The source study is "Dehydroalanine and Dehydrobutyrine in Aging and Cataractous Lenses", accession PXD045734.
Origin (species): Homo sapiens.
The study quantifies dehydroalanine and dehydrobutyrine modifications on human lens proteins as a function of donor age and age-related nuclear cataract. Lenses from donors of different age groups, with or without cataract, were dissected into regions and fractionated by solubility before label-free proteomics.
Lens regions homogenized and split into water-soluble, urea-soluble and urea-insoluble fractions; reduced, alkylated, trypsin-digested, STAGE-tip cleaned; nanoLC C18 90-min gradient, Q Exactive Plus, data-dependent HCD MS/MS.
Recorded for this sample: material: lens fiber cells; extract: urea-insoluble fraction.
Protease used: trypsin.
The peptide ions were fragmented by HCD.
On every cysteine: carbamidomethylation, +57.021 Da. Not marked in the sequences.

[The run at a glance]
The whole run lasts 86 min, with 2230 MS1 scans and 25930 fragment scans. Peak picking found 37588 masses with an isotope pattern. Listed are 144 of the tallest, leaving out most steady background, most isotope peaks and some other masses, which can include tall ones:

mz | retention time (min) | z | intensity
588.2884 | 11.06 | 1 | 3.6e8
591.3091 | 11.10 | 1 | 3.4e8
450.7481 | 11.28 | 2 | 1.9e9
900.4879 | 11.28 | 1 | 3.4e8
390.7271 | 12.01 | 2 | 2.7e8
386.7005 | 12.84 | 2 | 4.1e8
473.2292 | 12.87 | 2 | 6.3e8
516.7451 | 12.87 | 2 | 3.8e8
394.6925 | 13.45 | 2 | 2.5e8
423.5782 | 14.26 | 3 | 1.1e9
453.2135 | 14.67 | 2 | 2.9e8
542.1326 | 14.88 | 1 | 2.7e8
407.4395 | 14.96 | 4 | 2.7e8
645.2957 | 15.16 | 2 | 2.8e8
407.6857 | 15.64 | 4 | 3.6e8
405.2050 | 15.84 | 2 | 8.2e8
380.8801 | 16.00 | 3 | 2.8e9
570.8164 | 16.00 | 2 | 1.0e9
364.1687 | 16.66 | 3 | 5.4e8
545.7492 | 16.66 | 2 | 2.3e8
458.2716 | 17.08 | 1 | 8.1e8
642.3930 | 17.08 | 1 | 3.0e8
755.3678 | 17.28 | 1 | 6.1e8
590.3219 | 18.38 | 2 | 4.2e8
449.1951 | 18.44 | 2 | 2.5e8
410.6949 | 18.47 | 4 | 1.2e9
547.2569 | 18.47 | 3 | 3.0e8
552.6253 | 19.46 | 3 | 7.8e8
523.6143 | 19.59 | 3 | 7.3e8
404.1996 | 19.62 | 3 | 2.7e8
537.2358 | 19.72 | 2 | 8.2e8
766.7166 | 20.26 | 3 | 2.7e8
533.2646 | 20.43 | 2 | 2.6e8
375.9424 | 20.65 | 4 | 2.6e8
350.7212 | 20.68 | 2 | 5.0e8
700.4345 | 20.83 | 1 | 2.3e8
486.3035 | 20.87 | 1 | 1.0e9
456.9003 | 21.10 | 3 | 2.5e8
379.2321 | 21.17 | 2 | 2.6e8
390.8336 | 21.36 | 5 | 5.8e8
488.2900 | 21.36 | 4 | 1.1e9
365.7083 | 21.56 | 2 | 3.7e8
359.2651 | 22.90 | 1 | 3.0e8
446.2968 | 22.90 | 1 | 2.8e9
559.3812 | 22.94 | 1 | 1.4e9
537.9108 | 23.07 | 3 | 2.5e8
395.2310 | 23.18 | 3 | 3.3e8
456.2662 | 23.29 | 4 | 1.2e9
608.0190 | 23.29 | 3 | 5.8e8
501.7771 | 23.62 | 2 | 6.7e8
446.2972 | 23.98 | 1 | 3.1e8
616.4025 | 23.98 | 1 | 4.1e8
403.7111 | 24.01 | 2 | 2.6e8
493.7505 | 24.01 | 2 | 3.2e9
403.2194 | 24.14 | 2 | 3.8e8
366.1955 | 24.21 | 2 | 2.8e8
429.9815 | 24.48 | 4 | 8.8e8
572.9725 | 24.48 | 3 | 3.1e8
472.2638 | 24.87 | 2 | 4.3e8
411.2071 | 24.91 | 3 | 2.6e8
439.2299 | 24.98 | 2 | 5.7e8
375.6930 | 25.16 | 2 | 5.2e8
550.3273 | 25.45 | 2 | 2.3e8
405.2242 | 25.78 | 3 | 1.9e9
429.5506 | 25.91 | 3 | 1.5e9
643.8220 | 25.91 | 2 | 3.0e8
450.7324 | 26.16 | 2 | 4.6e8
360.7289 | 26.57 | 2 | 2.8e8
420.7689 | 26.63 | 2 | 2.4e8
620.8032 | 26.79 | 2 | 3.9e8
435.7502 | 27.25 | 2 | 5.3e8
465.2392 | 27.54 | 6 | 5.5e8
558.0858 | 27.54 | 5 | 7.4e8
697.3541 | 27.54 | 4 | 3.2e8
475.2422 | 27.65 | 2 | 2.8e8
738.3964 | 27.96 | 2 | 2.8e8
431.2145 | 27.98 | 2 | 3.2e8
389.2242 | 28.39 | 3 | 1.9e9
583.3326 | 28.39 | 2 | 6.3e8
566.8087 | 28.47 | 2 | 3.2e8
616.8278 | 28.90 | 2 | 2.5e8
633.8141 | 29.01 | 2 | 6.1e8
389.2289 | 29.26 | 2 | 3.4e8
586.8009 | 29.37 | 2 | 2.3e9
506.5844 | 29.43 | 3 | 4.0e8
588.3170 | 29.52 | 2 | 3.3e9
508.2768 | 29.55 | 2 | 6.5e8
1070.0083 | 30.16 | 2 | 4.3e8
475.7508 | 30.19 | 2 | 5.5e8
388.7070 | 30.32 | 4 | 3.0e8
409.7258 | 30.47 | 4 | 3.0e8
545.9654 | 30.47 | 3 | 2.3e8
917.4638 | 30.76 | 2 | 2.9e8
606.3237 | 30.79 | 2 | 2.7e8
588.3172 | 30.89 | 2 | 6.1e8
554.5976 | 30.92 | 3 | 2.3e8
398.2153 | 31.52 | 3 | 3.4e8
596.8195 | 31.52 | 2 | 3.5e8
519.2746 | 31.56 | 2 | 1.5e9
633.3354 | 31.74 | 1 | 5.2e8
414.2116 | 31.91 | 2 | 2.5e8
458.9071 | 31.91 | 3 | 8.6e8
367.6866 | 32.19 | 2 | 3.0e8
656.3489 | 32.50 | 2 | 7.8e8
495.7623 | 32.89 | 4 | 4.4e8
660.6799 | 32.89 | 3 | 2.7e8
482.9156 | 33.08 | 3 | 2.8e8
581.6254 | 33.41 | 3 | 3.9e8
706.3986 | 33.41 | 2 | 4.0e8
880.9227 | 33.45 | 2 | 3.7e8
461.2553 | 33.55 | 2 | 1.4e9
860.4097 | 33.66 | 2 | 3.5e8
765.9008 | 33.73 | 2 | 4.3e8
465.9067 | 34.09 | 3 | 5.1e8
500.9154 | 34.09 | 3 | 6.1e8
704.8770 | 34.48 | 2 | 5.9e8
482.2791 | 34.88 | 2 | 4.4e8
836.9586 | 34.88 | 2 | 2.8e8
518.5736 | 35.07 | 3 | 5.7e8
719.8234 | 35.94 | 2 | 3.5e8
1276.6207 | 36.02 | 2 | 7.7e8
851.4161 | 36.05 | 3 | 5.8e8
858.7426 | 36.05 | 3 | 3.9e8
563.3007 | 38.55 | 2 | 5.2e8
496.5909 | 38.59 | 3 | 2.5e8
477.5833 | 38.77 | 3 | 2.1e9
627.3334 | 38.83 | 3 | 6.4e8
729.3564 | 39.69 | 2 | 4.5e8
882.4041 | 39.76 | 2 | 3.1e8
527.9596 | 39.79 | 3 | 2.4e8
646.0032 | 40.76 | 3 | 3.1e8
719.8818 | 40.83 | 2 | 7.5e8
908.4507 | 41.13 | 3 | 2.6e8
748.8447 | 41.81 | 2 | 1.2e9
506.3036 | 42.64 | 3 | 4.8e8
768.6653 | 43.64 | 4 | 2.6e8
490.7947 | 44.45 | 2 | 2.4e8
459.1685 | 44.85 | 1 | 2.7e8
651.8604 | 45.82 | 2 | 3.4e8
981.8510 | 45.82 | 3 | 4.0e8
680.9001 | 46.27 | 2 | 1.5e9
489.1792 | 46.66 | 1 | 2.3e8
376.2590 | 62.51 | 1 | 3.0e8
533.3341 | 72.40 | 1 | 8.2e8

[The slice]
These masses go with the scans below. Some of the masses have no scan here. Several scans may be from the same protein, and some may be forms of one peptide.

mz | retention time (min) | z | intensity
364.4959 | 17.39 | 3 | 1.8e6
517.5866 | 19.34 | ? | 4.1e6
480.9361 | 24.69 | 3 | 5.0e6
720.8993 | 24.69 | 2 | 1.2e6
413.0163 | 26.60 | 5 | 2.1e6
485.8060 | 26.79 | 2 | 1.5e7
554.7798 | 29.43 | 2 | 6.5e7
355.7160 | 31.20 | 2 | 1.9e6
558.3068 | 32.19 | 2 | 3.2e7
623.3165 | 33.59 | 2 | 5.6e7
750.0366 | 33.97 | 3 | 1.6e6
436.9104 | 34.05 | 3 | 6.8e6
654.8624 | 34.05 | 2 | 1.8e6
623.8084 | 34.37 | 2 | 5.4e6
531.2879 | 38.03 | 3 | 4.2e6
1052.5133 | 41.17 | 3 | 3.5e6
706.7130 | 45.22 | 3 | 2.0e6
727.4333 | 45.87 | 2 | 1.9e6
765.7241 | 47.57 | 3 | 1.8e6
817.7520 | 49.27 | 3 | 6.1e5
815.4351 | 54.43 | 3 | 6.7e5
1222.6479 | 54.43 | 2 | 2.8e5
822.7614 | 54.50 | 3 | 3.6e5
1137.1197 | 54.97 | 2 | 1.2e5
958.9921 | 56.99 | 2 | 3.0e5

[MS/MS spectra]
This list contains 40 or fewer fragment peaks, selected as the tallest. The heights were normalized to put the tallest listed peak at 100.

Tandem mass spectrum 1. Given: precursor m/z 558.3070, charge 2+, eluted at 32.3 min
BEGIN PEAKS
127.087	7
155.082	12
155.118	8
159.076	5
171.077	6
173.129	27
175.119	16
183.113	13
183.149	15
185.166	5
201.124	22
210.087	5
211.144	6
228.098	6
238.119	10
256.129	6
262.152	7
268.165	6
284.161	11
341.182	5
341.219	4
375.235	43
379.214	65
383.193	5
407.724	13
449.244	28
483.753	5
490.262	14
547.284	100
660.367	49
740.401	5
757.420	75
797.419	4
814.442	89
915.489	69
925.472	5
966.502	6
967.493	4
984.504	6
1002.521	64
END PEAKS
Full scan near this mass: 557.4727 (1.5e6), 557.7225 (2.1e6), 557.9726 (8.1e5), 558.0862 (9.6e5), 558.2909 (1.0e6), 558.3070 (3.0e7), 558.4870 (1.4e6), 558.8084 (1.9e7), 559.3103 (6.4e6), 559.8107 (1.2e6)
Possible peptides:
- ISTGPLGDLSR (very strong)
Source protein: Gap junction alpha-8 protein (GJA8, P48165)
Peak labels:
127.087 → internal GP-CO
155.082 → internal GP
159.076 → internal TG
173.129 → a2
175.119 → y1
183.113 → b2-H2O
183.149 → internal PL-CO
201.124 → b2
211.144 → internal PL
238.119 → internal TGP-H2O
256.129 → internal TGP
262.152 → y2
268.165 → internal GPL
284.161 → b3-H2O
341.182 → b4-H2O
375.235 → y3
379.214 → y7^2
383.193 → internal PLGD
407.724 → y8^2
449.244 → y9-H2O^2
490.262 → y4
547.284 → y5
660.367 → y6
740.401 → y7-NH3
757.420 → y7
797.419 → y8-NH3
814.442 → y8
915.489 → y9
984.504 → y10-H2O
1002.521 → y10

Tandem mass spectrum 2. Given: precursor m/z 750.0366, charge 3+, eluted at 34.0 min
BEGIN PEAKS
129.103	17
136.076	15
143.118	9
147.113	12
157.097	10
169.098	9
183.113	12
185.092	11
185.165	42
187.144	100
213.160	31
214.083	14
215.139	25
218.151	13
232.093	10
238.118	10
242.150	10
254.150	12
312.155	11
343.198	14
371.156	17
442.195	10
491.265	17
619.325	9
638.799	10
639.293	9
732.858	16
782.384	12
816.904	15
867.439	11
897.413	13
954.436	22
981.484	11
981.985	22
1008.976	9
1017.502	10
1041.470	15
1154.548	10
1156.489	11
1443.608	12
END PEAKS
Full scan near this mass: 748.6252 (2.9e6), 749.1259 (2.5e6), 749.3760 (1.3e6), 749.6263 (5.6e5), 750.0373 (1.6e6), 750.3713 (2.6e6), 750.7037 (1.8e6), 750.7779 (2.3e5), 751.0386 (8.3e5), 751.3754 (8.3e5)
Possible peptides:
- TLQIIHVSEADSGN(deam)YQCIAK (very strong)
Source protein: Neuronal cell adhesion molecule (NRCAM, Q92823)
Peak labels:
129.103 → y1-H2O
136.076 → immonium Y
147.113 → y1
187.144 → a2
215.139 → b2
218.151 → y2
242.150 → internal LQ
343.198 → b3
491.265 → y4
619.325 → y5
782.384 → y6
897.413 → y7
954.436 → y8
1008.976 → y18-NH3^2
1041.470 → y9
1156.489 → y10
1443.608 → y13

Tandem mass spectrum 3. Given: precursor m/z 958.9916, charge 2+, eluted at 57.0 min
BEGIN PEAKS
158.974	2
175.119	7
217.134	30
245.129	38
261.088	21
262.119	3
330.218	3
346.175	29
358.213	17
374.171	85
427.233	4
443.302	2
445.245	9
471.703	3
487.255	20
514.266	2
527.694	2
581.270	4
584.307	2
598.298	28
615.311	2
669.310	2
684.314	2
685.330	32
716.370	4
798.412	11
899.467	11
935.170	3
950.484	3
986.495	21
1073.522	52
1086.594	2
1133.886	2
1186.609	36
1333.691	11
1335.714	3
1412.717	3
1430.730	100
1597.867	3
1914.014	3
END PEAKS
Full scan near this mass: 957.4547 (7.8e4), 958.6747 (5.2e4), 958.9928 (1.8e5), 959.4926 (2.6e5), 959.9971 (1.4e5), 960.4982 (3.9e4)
Possible peptides: no confident match

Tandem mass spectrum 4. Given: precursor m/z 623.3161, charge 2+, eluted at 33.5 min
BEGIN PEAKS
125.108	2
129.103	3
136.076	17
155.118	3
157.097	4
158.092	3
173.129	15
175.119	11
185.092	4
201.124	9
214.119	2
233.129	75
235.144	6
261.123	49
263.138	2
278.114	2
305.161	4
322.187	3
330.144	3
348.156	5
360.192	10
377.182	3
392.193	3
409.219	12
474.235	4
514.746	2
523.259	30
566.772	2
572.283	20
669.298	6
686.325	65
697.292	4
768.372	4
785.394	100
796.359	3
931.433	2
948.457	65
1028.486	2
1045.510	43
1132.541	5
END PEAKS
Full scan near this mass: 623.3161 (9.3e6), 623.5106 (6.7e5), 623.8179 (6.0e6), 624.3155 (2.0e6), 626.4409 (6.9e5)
Possible peptides:
- LSPYVNYSFR (very strong)
Source protein: Neuronal cell adhesion molecule (NRCAM, Q92823)
Peak labels:
136.076 → immonium Y
157.097 → internal SP-CO
158.092 → y1-NH3
173.129 → a2
175.119 → y1
185.092 → internal SP
201.124 → b2
214.119 → internal VN
233.129 → internal PY-CO
235.144 → internal YV-CO
261.123 → internal PY
263.138 → internal YV
278.114 → internal NY
305.161 → y2-NH3
322.187 → y2
330.144 → internal SPY-H2O
348.156 → internal SPY
360.192 → internal PYV
377.182 → internal YVN
392.193 → y3-NH3
409.219 → y3
474.235 → internal PYVN
514.746 → y8-NH3^2
523.259 → y8^2
566.772 → y9^2
572.283 → y4
669.298 → y5-NH3
686.325 → y5
768.372 → y6-NH3
785.394 → y6
931.433 → y7-NH3
948.457 → y7
1028.486 → y8-NH3
1045.510 → y8
1132.541 → y9

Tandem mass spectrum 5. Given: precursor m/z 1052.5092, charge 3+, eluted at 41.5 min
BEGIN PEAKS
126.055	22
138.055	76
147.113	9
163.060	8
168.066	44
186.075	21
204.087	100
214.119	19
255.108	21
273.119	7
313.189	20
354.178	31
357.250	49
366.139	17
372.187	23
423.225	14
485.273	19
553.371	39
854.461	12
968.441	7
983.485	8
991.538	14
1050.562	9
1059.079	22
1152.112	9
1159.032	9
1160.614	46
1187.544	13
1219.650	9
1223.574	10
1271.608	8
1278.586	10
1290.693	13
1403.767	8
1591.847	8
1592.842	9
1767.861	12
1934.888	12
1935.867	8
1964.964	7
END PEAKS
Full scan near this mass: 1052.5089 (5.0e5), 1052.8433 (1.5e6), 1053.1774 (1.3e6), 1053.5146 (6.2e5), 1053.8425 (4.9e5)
Possible peptides:
- VNVVNSTLAEVHWDPVPLK carrying about 1038 Da of N-glycan of unsettled composition (strong)
Source protein: Neuronal cell adhesion molecule (NRCAM, Q92823)
Peak labels:
138.055 → oxonium HexNAc fragment
147.113 → y1
168.066 → oxonium HexNAc-2H2O
186.075 → oxonium HexNAc-H2O
204.087 → oxonium HexNAc
214.119 → b2
313.189 → b3
357.250 → y3
366.139 → oxonium HexHexNAc
553.371 → y5
991.538 → y8
1059.079 → Y0^2
1160.614 → Y1^2
1219.650 → y10
1290.693 → y11
1403.767 → y12
1591.847 → y14
1592.842 → y14 13C

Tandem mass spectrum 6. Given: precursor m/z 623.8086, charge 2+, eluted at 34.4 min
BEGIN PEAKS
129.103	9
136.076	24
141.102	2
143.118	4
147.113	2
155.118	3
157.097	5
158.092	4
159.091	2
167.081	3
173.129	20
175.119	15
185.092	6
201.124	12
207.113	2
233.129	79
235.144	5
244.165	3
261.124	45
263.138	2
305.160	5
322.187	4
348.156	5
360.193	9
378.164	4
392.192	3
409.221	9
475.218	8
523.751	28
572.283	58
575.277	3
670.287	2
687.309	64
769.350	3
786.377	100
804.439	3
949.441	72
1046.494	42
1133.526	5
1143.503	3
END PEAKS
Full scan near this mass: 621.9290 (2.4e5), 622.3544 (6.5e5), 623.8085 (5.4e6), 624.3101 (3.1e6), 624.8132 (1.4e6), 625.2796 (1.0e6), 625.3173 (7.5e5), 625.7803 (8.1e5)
Relative to scan 4, this peptide measures about 0.98 Da heavier. The peaks in common include that scan's b2, y1, y2, y3 and y4. Shifted by that mass, divided by the ion's charge: that scan's y5 to 687.309, y6 to 786.377, y7 to 949.441, y8 to 1046.494, y8^2 to 523.751.
Possible peptides:
- LSPYVN(deam)YSFR (very strong)
Source protein: Neuronal cell adhesion molecule (NRCAM, Q92823)
Peak labels:
136.076 → immonium Y
157.097 → internal SP-CO
158.092 → y1-NH3
167.081 → internal SP-H2O
173.129 → a2
175.119 → y1
185.092 → internal SP
201.124 → b2
233.129 → internal PY-CO
235.144 → internal YV-CO
261.124 → internal PY
263.138 → internal YV
305.160 → y2-NH3
322.187 → y2
348.156 → internal SPY
360.193 → internal PYV
378.164 → internal YVN(deam)
392.192 → y3-NH3
409.221 → y3
475.218 → internal PYVN(deam)
523.751 → y8^2
572.283 → y4
670.287 → y5-NH3
687.309 → y5
769.350 → y6-NH3
786.377 → y6
949.441 → y7
1046.494 → y8
1133.526 → y9

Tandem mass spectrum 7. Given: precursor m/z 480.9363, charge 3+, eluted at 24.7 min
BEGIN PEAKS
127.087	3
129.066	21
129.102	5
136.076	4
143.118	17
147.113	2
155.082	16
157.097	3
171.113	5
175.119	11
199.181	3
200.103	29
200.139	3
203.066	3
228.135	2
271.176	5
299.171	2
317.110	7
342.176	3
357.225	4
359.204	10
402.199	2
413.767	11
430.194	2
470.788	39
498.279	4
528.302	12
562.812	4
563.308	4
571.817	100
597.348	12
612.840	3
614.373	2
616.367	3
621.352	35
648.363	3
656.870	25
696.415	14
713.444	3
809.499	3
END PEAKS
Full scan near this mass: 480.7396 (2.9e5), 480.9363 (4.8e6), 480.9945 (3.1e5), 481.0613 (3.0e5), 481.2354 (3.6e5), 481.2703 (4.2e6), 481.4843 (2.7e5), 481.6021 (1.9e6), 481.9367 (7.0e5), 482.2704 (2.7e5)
Possible peptides:
- GAAVSN(deam)NIVVRPSR (strong)
- GAAVSNN(deam)IVVRPSR (very weak)
The doubt is over which residue is modified.
Source protein: Neuronal cell adhesion molecule (NRCAM, Q92823)
Peak labels (first sequence):
129.066 → b2
143.118 → internal AV-CO
171.113 → internal AV
175.119 → y1
200.103 → b3
200.139 → internal NI-CO
203.066 → internal SN(deam)
228.135 → internal NI
271.176 → a4
299.171 → b4
317.110 → internal SN(deam)N
342.176 → y3-NH3
357.225 → y6^2
359.204 → y3
413.767 → y7^2
430.194 → internal SN(deam)NI
470.788 → y8^2
498.279 → y4-NH3
528.302 → y9^2
562.812 → y10-H2O^2
563.308 → y10-NH3^2
571.817 → y10^2
597.348 → y5-NH3
612.840 → y11-NH3^2
614.373 → y5
621.352 → y11^2
648.363 → y12-NH3^2
656.870 → y12^2
696.415 → y6-NH3
713.444 → y6
809.499 → y7-NH3

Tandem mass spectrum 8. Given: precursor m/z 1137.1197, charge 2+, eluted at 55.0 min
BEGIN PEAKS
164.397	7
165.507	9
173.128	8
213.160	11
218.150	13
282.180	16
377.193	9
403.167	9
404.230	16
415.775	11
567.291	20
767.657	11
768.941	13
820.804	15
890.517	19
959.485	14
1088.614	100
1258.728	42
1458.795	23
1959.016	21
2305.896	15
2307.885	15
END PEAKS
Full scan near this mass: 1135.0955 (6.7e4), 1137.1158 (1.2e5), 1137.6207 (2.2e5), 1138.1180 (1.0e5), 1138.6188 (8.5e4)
Possible peptides:
- VLSLECIAEGLPTPIIYWAK (strong)
Source protein: Neuronal cell adhesion molecule (NRCAM, Q92823)
Peak labels:
213.160 → b2
218.150 → y2
282.180 → b3-H2O
403.167 → internal LEC
404.230 → y3
567.291 → y4
890.517 → y7
1088.614 → y9
1258.728 → y11
1458.795 → y13

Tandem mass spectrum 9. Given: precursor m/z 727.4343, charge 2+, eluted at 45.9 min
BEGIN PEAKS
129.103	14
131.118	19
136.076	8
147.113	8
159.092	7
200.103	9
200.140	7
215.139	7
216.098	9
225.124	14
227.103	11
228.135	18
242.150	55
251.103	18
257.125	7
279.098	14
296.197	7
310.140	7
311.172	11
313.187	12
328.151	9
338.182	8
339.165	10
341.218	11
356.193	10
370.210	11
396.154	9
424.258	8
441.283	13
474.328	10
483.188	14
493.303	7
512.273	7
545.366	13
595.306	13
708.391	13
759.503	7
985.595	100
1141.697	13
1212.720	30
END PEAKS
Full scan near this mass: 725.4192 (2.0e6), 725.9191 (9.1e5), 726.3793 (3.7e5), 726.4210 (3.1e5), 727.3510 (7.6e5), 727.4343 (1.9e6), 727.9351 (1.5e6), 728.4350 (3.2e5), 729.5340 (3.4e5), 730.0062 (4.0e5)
Possible peptides:
- LQAGVPETIATLLK (very strong)
Source protein: Phospholipid-transporting ATPase IB (ATP8A2, Q9NTI2)
Peak labels:
129.103 → y1-H2O
147.113 → y1
200.103 → internal QA
215.139 → internal TI
225.124 → b2-NH3
227.103 → internal PE
228.135 → internal AGV
242.150 → b2
257.125 → internal QAG
310.140 → internal PET-H2O
313.187 → b3
328.151 → internal PET
356.193 → internal QAGV
370.210 → b4
474.328 → y4
493.303 → y9^2
512.273 → internal PETIA
545.366 → y5
759.503 → y7
985.595 → y9
1212.720 → y12

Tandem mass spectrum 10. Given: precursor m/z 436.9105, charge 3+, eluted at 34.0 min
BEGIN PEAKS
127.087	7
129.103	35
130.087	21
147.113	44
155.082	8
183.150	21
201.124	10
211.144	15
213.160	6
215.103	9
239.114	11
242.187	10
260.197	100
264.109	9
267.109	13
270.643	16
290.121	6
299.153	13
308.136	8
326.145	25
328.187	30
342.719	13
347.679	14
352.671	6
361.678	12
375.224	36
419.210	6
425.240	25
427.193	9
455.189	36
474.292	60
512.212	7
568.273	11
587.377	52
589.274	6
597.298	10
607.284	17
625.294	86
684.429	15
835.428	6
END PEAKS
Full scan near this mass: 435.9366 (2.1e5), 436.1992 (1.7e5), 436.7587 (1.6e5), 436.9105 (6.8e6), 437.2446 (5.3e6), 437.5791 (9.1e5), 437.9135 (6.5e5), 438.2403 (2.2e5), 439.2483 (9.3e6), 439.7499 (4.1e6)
Possible peptides:
- STHELGPLVDLK (very strong)
Source protein: Neuronal cell adhesion molecule (NRCAM, Q92823)
Peak labels:
127.087 → internal GP-CO
129.103 → y1-H2O
130.087 → y1-NH3
147.113 → y1
155.082 → internal GP
183.150 → internal PL-CO
211.144 → internal PL
213.160 → internal LV
215.103 → internal VD
239.114 → internal TH
242.187 → y2-H2O
260.197 → y2
267.109 → internal HE
308.136 → b3-H2O
326.145 → b3
328.187 → internal LVD
342.719 → y6^2
352.671 → b7-H2O^2
361.678 → b7^2
375.224 → y3
425.240 → internal PLVD
427.193 → a4
455.189 → b4
474.292 → y4
568.273 → b5
587.377 → y5
597.298 → a6
607.284 → b6-H2O
625.294 → b6
684.429 → y6
835.428 → b8

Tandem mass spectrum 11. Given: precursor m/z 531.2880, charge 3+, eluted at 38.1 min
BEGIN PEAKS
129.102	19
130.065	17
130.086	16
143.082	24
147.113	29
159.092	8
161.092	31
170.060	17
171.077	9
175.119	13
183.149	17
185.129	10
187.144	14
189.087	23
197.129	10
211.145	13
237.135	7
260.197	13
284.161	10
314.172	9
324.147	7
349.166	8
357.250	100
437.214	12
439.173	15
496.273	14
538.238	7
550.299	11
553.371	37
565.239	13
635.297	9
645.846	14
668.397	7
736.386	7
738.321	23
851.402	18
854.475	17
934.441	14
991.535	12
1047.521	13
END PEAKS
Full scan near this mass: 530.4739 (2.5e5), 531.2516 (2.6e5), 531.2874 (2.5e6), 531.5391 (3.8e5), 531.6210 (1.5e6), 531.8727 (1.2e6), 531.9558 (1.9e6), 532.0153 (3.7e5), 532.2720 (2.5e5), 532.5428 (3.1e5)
Possible peptides:
- STLAEVHWDPVPLK (very strong)
Source protein: Neuronal cell adhesion molecule (NRCAM, Q92823)
Peak labels:
129.102 → y1-H2O
130.086 → y1-NH3
147.113 → y1
159.092 → immonium W
161.092 → a2
171.077 → b2-H2O
183.149 → internal PL-CO
185.129 → internal LA
189.087 → b2
197.129 → internal PV
211.145 → internal PL
237.135 → internal VH
260.197 → y2
284.161 → b3-H2O
314.172 → internal LAE
324.147 → internal HW
357.250 → y3
437.214 → internal AEVH
439.173 → internal HWD
496.273 → y8^2
538.238 → internal VHWD
553.371 → y5
645.846 → y11^2
668.397 → y6
854.475 → y7
991.535 → y8

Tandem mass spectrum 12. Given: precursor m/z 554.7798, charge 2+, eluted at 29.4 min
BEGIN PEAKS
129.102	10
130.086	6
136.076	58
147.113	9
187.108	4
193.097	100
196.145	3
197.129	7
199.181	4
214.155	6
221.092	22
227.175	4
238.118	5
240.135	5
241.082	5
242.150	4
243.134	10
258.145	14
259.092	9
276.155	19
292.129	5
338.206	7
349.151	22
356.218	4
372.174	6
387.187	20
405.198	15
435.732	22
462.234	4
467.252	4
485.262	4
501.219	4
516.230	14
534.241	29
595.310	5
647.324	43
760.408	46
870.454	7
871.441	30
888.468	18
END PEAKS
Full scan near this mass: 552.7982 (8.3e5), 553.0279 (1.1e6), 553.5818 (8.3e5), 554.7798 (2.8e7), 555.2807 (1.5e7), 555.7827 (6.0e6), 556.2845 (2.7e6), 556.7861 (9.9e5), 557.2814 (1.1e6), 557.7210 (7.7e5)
Possible peptides:
- GYQLLEEEK (very strong)
Source protein: Gap junction alpha-8 protein (GJA8, P48165)
Peak labels:
129.102 → y1-H2O
130.086 → y1-NH3
136.076 → immonium Y
147.113 → y1
193.097 → a2
199.181 → internal LL-CO
214.155 → internal QL-CO
221.092 → b2
227.175 → internal LL
241.082 → internal EE-H2O
242.150 → internal QL
243.134 → internal LE
258.145 → y2-H2O
259.092 → internal EE
276.155 → y2
292.129 → internal YQ
338.206 → internal LLE-H2O
349.151 → b3
356.218 → internal LLE
372.174 → internal LEE
387.187 → y3-H2O
405.198 → y3
435.732 → y7-H2O^2
462.234 → b4
485.262 → internal LLEE
501.219 → internal LEEE
516.230 → y4-H2O
534.241 → y4
647.324 → y5
760.408 → y6
870.454 → y7-H2O
871.441 → y7-NH3
888.468 → y7

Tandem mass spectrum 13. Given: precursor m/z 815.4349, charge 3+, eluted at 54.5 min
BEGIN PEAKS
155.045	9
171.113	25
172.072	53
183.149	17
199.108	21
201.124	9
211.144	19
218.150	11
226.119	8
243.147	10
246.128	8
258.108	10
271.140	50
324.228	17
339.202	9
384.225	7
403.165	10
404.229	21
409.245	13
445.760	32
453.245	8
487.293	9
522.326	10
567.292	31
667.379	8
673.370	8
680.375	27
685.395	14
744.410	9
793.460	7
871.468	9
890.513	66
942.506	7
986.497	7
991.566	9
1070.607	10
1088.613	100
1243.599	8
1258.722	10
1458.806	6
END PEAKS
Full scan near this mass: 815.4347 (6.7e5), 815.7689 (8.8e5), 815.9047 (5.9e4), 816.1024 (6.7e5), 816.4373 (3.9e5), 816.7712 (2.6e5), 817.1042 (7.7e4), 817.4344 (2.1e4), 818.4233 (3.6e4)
Against scan 8, this peptide measures about 171.06 Da heavier. Shared peaks include scan 8's y2, y3, y4, y7, y9, y11 and y13. Moved by the same mass: scan 8's b2 to 384.225 (b4 here).
Possible peptides:
- GNVLSLECIAEGLPTPIIYWAK (very strong)
Source protein: Neuronal cell adhesion molecule (NRCAM, Q92823)
Peak labels:
155.045 → b2-NH3
171.113 → internal GL
172.072 → b2
183.149 → internal LP-CO
199.108 → internal PT
201.124 → y2-NH3
211.144 → internal LP
218.150 → y2
243.147 → a3
258.108 → internal AEG
271.140 → b3
324.228 → internal PII
384.225 → b4
403.165 → internal LEC
404.229 → y3
409.245 → internal LPTP
445.760 → y7^2
453.245 → b5-H2O
487.293 → internal PIIY
522.326 → internal PTPII
567.292 → y4
673.370 → internal PIIYW
680.375 → y5
685.395 → internal PTPIIY
744.410 → internal PIIYWA
793.460 → y6
890.513 → y7
986.497 → b9
991.566 → y8
1070.607 → y9-H2O
1088.613 → y9
1243.599 → b12
1258.722 → y11
1458.806 → y13

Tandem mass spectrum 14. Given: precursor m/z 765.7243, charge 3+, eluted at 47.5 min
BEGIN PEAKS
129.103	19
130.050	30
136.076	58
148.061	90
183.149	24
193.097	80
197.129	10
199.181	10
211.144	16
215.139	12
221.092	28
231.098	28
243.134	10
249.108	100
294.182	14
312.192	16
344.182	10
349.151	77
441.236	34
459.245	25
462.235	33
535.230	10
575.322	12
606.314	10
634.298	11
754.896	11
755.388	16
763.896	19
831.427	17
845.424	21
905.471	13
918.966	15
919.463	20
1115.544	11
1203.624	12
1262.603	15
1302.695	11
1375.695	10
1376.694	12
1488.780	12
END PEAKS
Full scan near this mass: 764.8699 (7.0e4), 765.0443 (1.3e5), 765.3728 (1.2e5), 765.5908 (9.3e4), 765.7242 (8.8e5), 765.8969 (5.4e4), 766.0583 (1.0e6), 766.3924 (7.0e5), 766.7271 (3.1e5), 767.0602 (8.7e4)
Compared with scan 12, this peptide measures about 1186.61 Da heavier. The peaks in common include that scan's b2, b3 and b4.
Possible peptides:
- GYQLLEEEKIVSHYFPLTE (very strong)
Source protein: Gap junction alpha-8 protein (GJA8, P48165)
Peak labels:
130.050 → y1-H2O
136.076 → immonium Y
148.061 → y1
183.149 → internal PL-CO
193.097 → a2
197.129 → internal LT-H2O
211.144 → internal PL
215.139 → internal LT
221.092 → b2
231.098 → y2-H2O
243.134 → internal LE
249.108 → y2
294.182 → internal PLT-H2O
312.192 → internal PLT
344.182 → y3-H2O
349.151 → b3
441.236 → y4-H2O
459.245 → y4
462.235 → b4
535.230 → internal SHYF
575.322 → b5
606.314 → y5
754.896 → b13-H2O^2
755.388 → b13-NH3^2
763.896 → b13^2
845.424 → b14^2
918.966 → b15^2
919.463 → b15^2 13C
1203.624 → b10
1302.695 → b11

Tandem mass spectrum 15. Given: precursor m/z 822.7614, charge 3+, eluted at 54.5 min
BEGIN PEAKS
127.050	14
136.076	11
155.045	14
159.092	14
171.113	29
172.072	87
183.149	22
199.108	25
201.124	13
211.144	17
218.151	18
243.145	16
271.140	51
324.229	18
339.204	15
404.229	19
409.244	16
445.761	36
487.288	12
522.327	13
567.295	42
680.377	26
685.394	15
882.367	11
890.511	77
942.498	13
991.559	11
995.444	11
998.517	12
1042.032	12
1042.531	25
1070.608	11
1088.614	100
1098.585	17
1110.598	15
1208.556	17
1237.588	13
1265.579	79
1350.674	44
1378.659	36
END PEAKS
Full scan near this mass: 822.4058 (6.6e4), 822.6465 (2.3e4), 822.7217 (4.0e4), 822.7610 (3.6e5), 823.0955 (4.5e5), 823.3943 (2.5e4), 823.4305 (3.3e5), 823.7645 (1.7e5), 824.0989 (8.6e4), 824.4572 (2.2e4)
Relative to scan 13, this peptide measures about 21.98 Da heavier. Recurring here: that scan's y2, y3, y4, y5, y7, y7^2, y8 and y9. Shifted by that mass: scan 13's b12 to 1265.579.
Possible peptides:
- GNVLSLECIAEGLPTPIIYWAK with a sodium ion in place of a proton (+21.982 Da); the site is not settled (strong)
Source protein: Neuronal cell adhesion molecule (NRCAM, Q92823)
Peak labels:
136.076 → immonium Y
155.045 → b2-NH3
159.092 → immonium W
171.113 → internal GL
172.072 → b2
183.149 → internal LP-CO
199.108 → internal PT
201.124 → y2-NH3
211.144 → internal LP
218.151 → y2
243.145 → a3
271.140 → b3
324.229 → internal PII
404.229 → y3
409.244 → internal LPTP
445.761 → y7^2
487.288 → internal PIIY
522.327 → internal PTPII
567.295 → y4
680.377 → y5
685.394 → internal PTPIIY
890.511 → y7
991.559 → y8
998.517 → y17^2
1042.032 → y18^2
1042.531 → y18^2 13C
1070.608 → y9-H2O
1088.614 → y9
1208.556 → b11
1237.588 → a12
1265.579 → b12
1350.674 → a13
1378.659 → b13

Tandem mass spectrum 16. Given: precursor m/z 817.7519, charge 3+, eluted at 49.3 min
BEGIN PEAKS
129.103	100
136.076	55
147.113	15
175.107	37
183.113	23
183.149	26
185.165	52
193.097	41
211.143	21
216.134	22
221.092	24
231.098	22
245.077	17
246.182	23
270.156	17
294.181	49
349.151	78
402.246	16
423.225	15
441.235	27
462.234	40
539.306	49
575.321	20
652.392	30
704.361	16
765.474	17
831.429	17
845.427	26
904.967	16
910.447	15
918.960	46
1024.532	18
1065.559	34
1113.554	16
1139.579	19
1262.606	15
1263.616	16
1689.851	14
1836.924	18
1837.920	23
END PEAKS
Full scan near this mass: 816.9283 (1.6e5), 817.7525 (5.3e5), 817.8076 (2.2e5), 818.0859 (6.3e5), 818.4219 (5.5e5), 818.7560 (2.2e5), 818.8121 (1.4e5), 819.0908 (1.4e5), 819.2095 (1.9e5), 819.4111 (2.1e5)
Compared with scan 14, the neutral mass is about 156.08 Da heavier. Recurring here: scan 14's b2, b3, b4, b5, b14^2 and b15^2.
Possible peptides:
- GYQLLEEEKIVSHYFPLTEVG (strong)
Source protein: Gap junction alpha-8 protein (GJA8, P48165)
Peak labels:
136.076 → immonium Y
175.107 → y2
183.149 → internal PL-CO
193.097 → a2
211.143 → internal PL
221.092 → b2
231.098 → internal TE
349.151 → b3
441.235 → internal PLTE
462.234 → b4
575.321 → b5
704.361 → b6
845.427 → b14^2
910.447 → b15-NH3^2
918.960 → b15^2
1065.559 → b18-H2O^2
1689.851 → b14
1836.924 → b15
1837.920 → b15 13C

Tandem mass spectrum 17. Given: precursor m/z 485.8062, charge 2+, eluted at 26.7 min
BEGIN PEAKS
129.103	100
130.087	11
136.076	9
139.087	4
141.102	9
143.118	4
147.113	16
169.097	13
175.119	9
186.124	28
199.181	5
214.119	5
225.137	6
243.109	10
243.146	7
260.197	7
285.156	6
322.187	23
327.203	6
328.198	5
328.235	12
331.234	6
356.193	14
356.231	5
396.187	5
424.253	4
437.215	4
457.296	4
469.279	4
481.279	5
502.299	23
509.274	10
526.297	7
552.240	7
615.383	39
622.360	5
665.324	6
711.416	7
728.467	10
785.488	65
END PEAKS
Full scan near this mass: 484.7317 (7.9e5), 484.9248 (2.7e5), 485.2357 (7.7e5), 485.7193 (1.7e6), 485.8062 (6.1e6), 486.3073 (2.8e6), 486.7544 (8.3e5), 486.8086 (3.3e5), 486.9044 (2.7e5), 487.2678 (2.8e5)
Possible peptides:
- GKGILGNAIK (very strong)
Source protein: Phospholipid hydroperoxide glutathione peroxidase GPX4 (GPX4, P36969)
Peak labels:
129.103 → y1-H2O
130.087 → y1-NH3
147.113 → y1
169.097 → b2-NH3
186.124 → b2
225.137 → b3-H2O
243.109 → internal GNA
243.146 → b3
260.197 → y2
285.156 → internal LGN
328.235 → a4
331.234 → y3
356.193 → internal LGNA
356.231 → b4
457.296 → y9^2
502.299 → y5
615.383 → y6
711.416 → b8
728.467 → y7
785.488 → y8

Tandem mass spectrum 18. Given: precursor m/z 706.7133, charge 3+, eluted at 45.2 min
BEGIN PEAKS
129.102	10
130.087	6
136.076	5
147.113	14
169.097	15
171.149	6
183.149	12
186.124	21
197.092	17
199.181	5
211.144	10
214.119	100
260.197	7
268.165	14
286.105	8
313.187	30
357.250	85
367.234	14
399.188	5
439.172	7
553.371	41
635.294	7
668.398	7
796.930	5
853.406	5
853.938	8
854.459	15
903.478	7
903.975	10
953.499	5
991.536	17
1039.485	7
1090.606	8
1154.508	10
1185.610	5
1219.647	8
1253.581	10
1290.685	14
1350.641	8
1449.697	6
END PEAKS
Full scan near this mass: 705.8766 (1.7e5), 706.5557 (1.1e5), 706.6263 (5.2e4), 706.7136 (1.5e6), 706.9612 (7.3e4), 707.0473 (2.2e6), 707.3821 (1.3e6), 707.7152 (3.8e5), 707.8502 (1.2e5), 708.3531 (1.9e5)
Against scan 11, this peptide measures about 526.28 Da heavier. Recurring here: scan 11's y1, y2, y3, y5, y6 and y8.
Possible peptides:
- VNVVN(deam)STLAEVHWDPVPLK (moderate)
Source protein: Neuronal cell adhesion molecule (NRCAM, Q92823), if the peptide is right
Peak labels:
129.102 → y1-H2O
130.087 → y1-NH3
147.113 → y1
183.149 → internal PL-CO
186.124 → a2
197.092 → b2-NH3
211.144 → internal PL
214.119 → b2
260.197 → y2
313.187 → b3
357.250 → y3
439.172 → internal HWD
553.371 → y5
668.398 → y6
853.938 → y15^2
903.478 → y16^2
903.975 → y16^2 13C
991.536 → y8
1090.606 → y9
1219.647 → y10
1290.685 → y11

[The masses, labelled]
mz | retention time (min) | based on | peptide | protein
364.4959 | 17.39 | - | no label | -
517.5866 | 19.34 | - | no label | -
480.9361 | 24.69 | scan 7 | GAAVSN(deam)NIVVRPSR (site uncertain) | NRCAM
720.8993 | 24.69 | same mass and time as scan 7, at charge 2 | GAAVSN(deam)NIVVRPSR (site uncertain) | NRCAM
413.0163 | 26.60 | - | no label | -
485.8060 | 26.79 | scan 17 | GKGILGNAIK | GPX4
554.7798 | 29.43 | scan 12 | GYQLLEEEK | GJA8
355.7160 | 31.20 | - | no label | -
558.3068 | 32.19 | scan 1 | ISTGPLGDLSR | GJA8
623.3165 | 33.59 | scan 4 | LSPYVNYSFR | NRCAM
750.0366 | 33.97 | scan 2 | TLQIIHVSEADSGN(deam)YQCIAK | NRCAM
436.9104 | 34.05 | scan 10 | STHELGPLVDLK | NRCAM
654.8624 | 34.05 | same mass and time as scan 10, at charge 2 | STHELGPLVDLK | NRCAM
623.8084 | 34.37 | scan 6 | LSPYVN(deam)YSFR | NRCAM
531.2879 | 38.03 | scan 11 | STLAEVHWDPVPLK | NRCAM
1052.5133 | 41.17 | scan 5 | VNVVNSTLAEVHWDPVPLK with an N-glycan of about 1038 Da, composition not settled | NRCAM
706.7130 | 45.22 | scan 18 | VNVVN(deam)STLAEVHWDPVPLK (uncertain) | NRCAM, if the peptide is right
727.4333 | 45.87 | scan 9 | LQAGVPETIATLLK | ATP8A2
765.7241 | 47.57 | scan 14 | GYQLLEEEKIVSHYFPLTE | GJA8
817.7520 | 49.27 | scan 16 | GYQLLEEEKIVSHYFPLTEVG | GJA8
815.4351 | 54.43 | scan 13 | GNVLSLECIAEGLPTPIIYWAK | NRCAM
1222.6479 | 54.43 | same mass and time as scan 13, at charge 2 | GNVLSLECIAEGLPTPIIYWAK | NRCAM
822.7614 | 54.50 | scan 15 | GNVLSLECIAEGLPTPIIYWAK with a sodium ion in place of a proton (+21.982 Da) (unlocalised) | NRCAM
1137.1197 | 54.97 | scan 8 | VLSLECIAEGLPTPIIYWAK | NRCAM
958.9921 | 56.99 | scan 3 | no label | -

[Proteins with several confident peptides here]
- Scans 1, 12, 14 and 16: 4 peptides of Gap junction alpha-8 protein (GJA8, P48165). These scans cover residues 265-285 and 304-314 of its 433 residues.
- Scans 2, 4, 5, 6, 7, 8, 10, 11, 13 and 15: 8 peptides of Neuronal cell adhesion molecule (NRCAM, Q92823). These scans cover residues 130-143, 285-306, 324-343, 711-720, 854-872 and 994-1005 of its 1304 residues. Scan 18 may belong here too.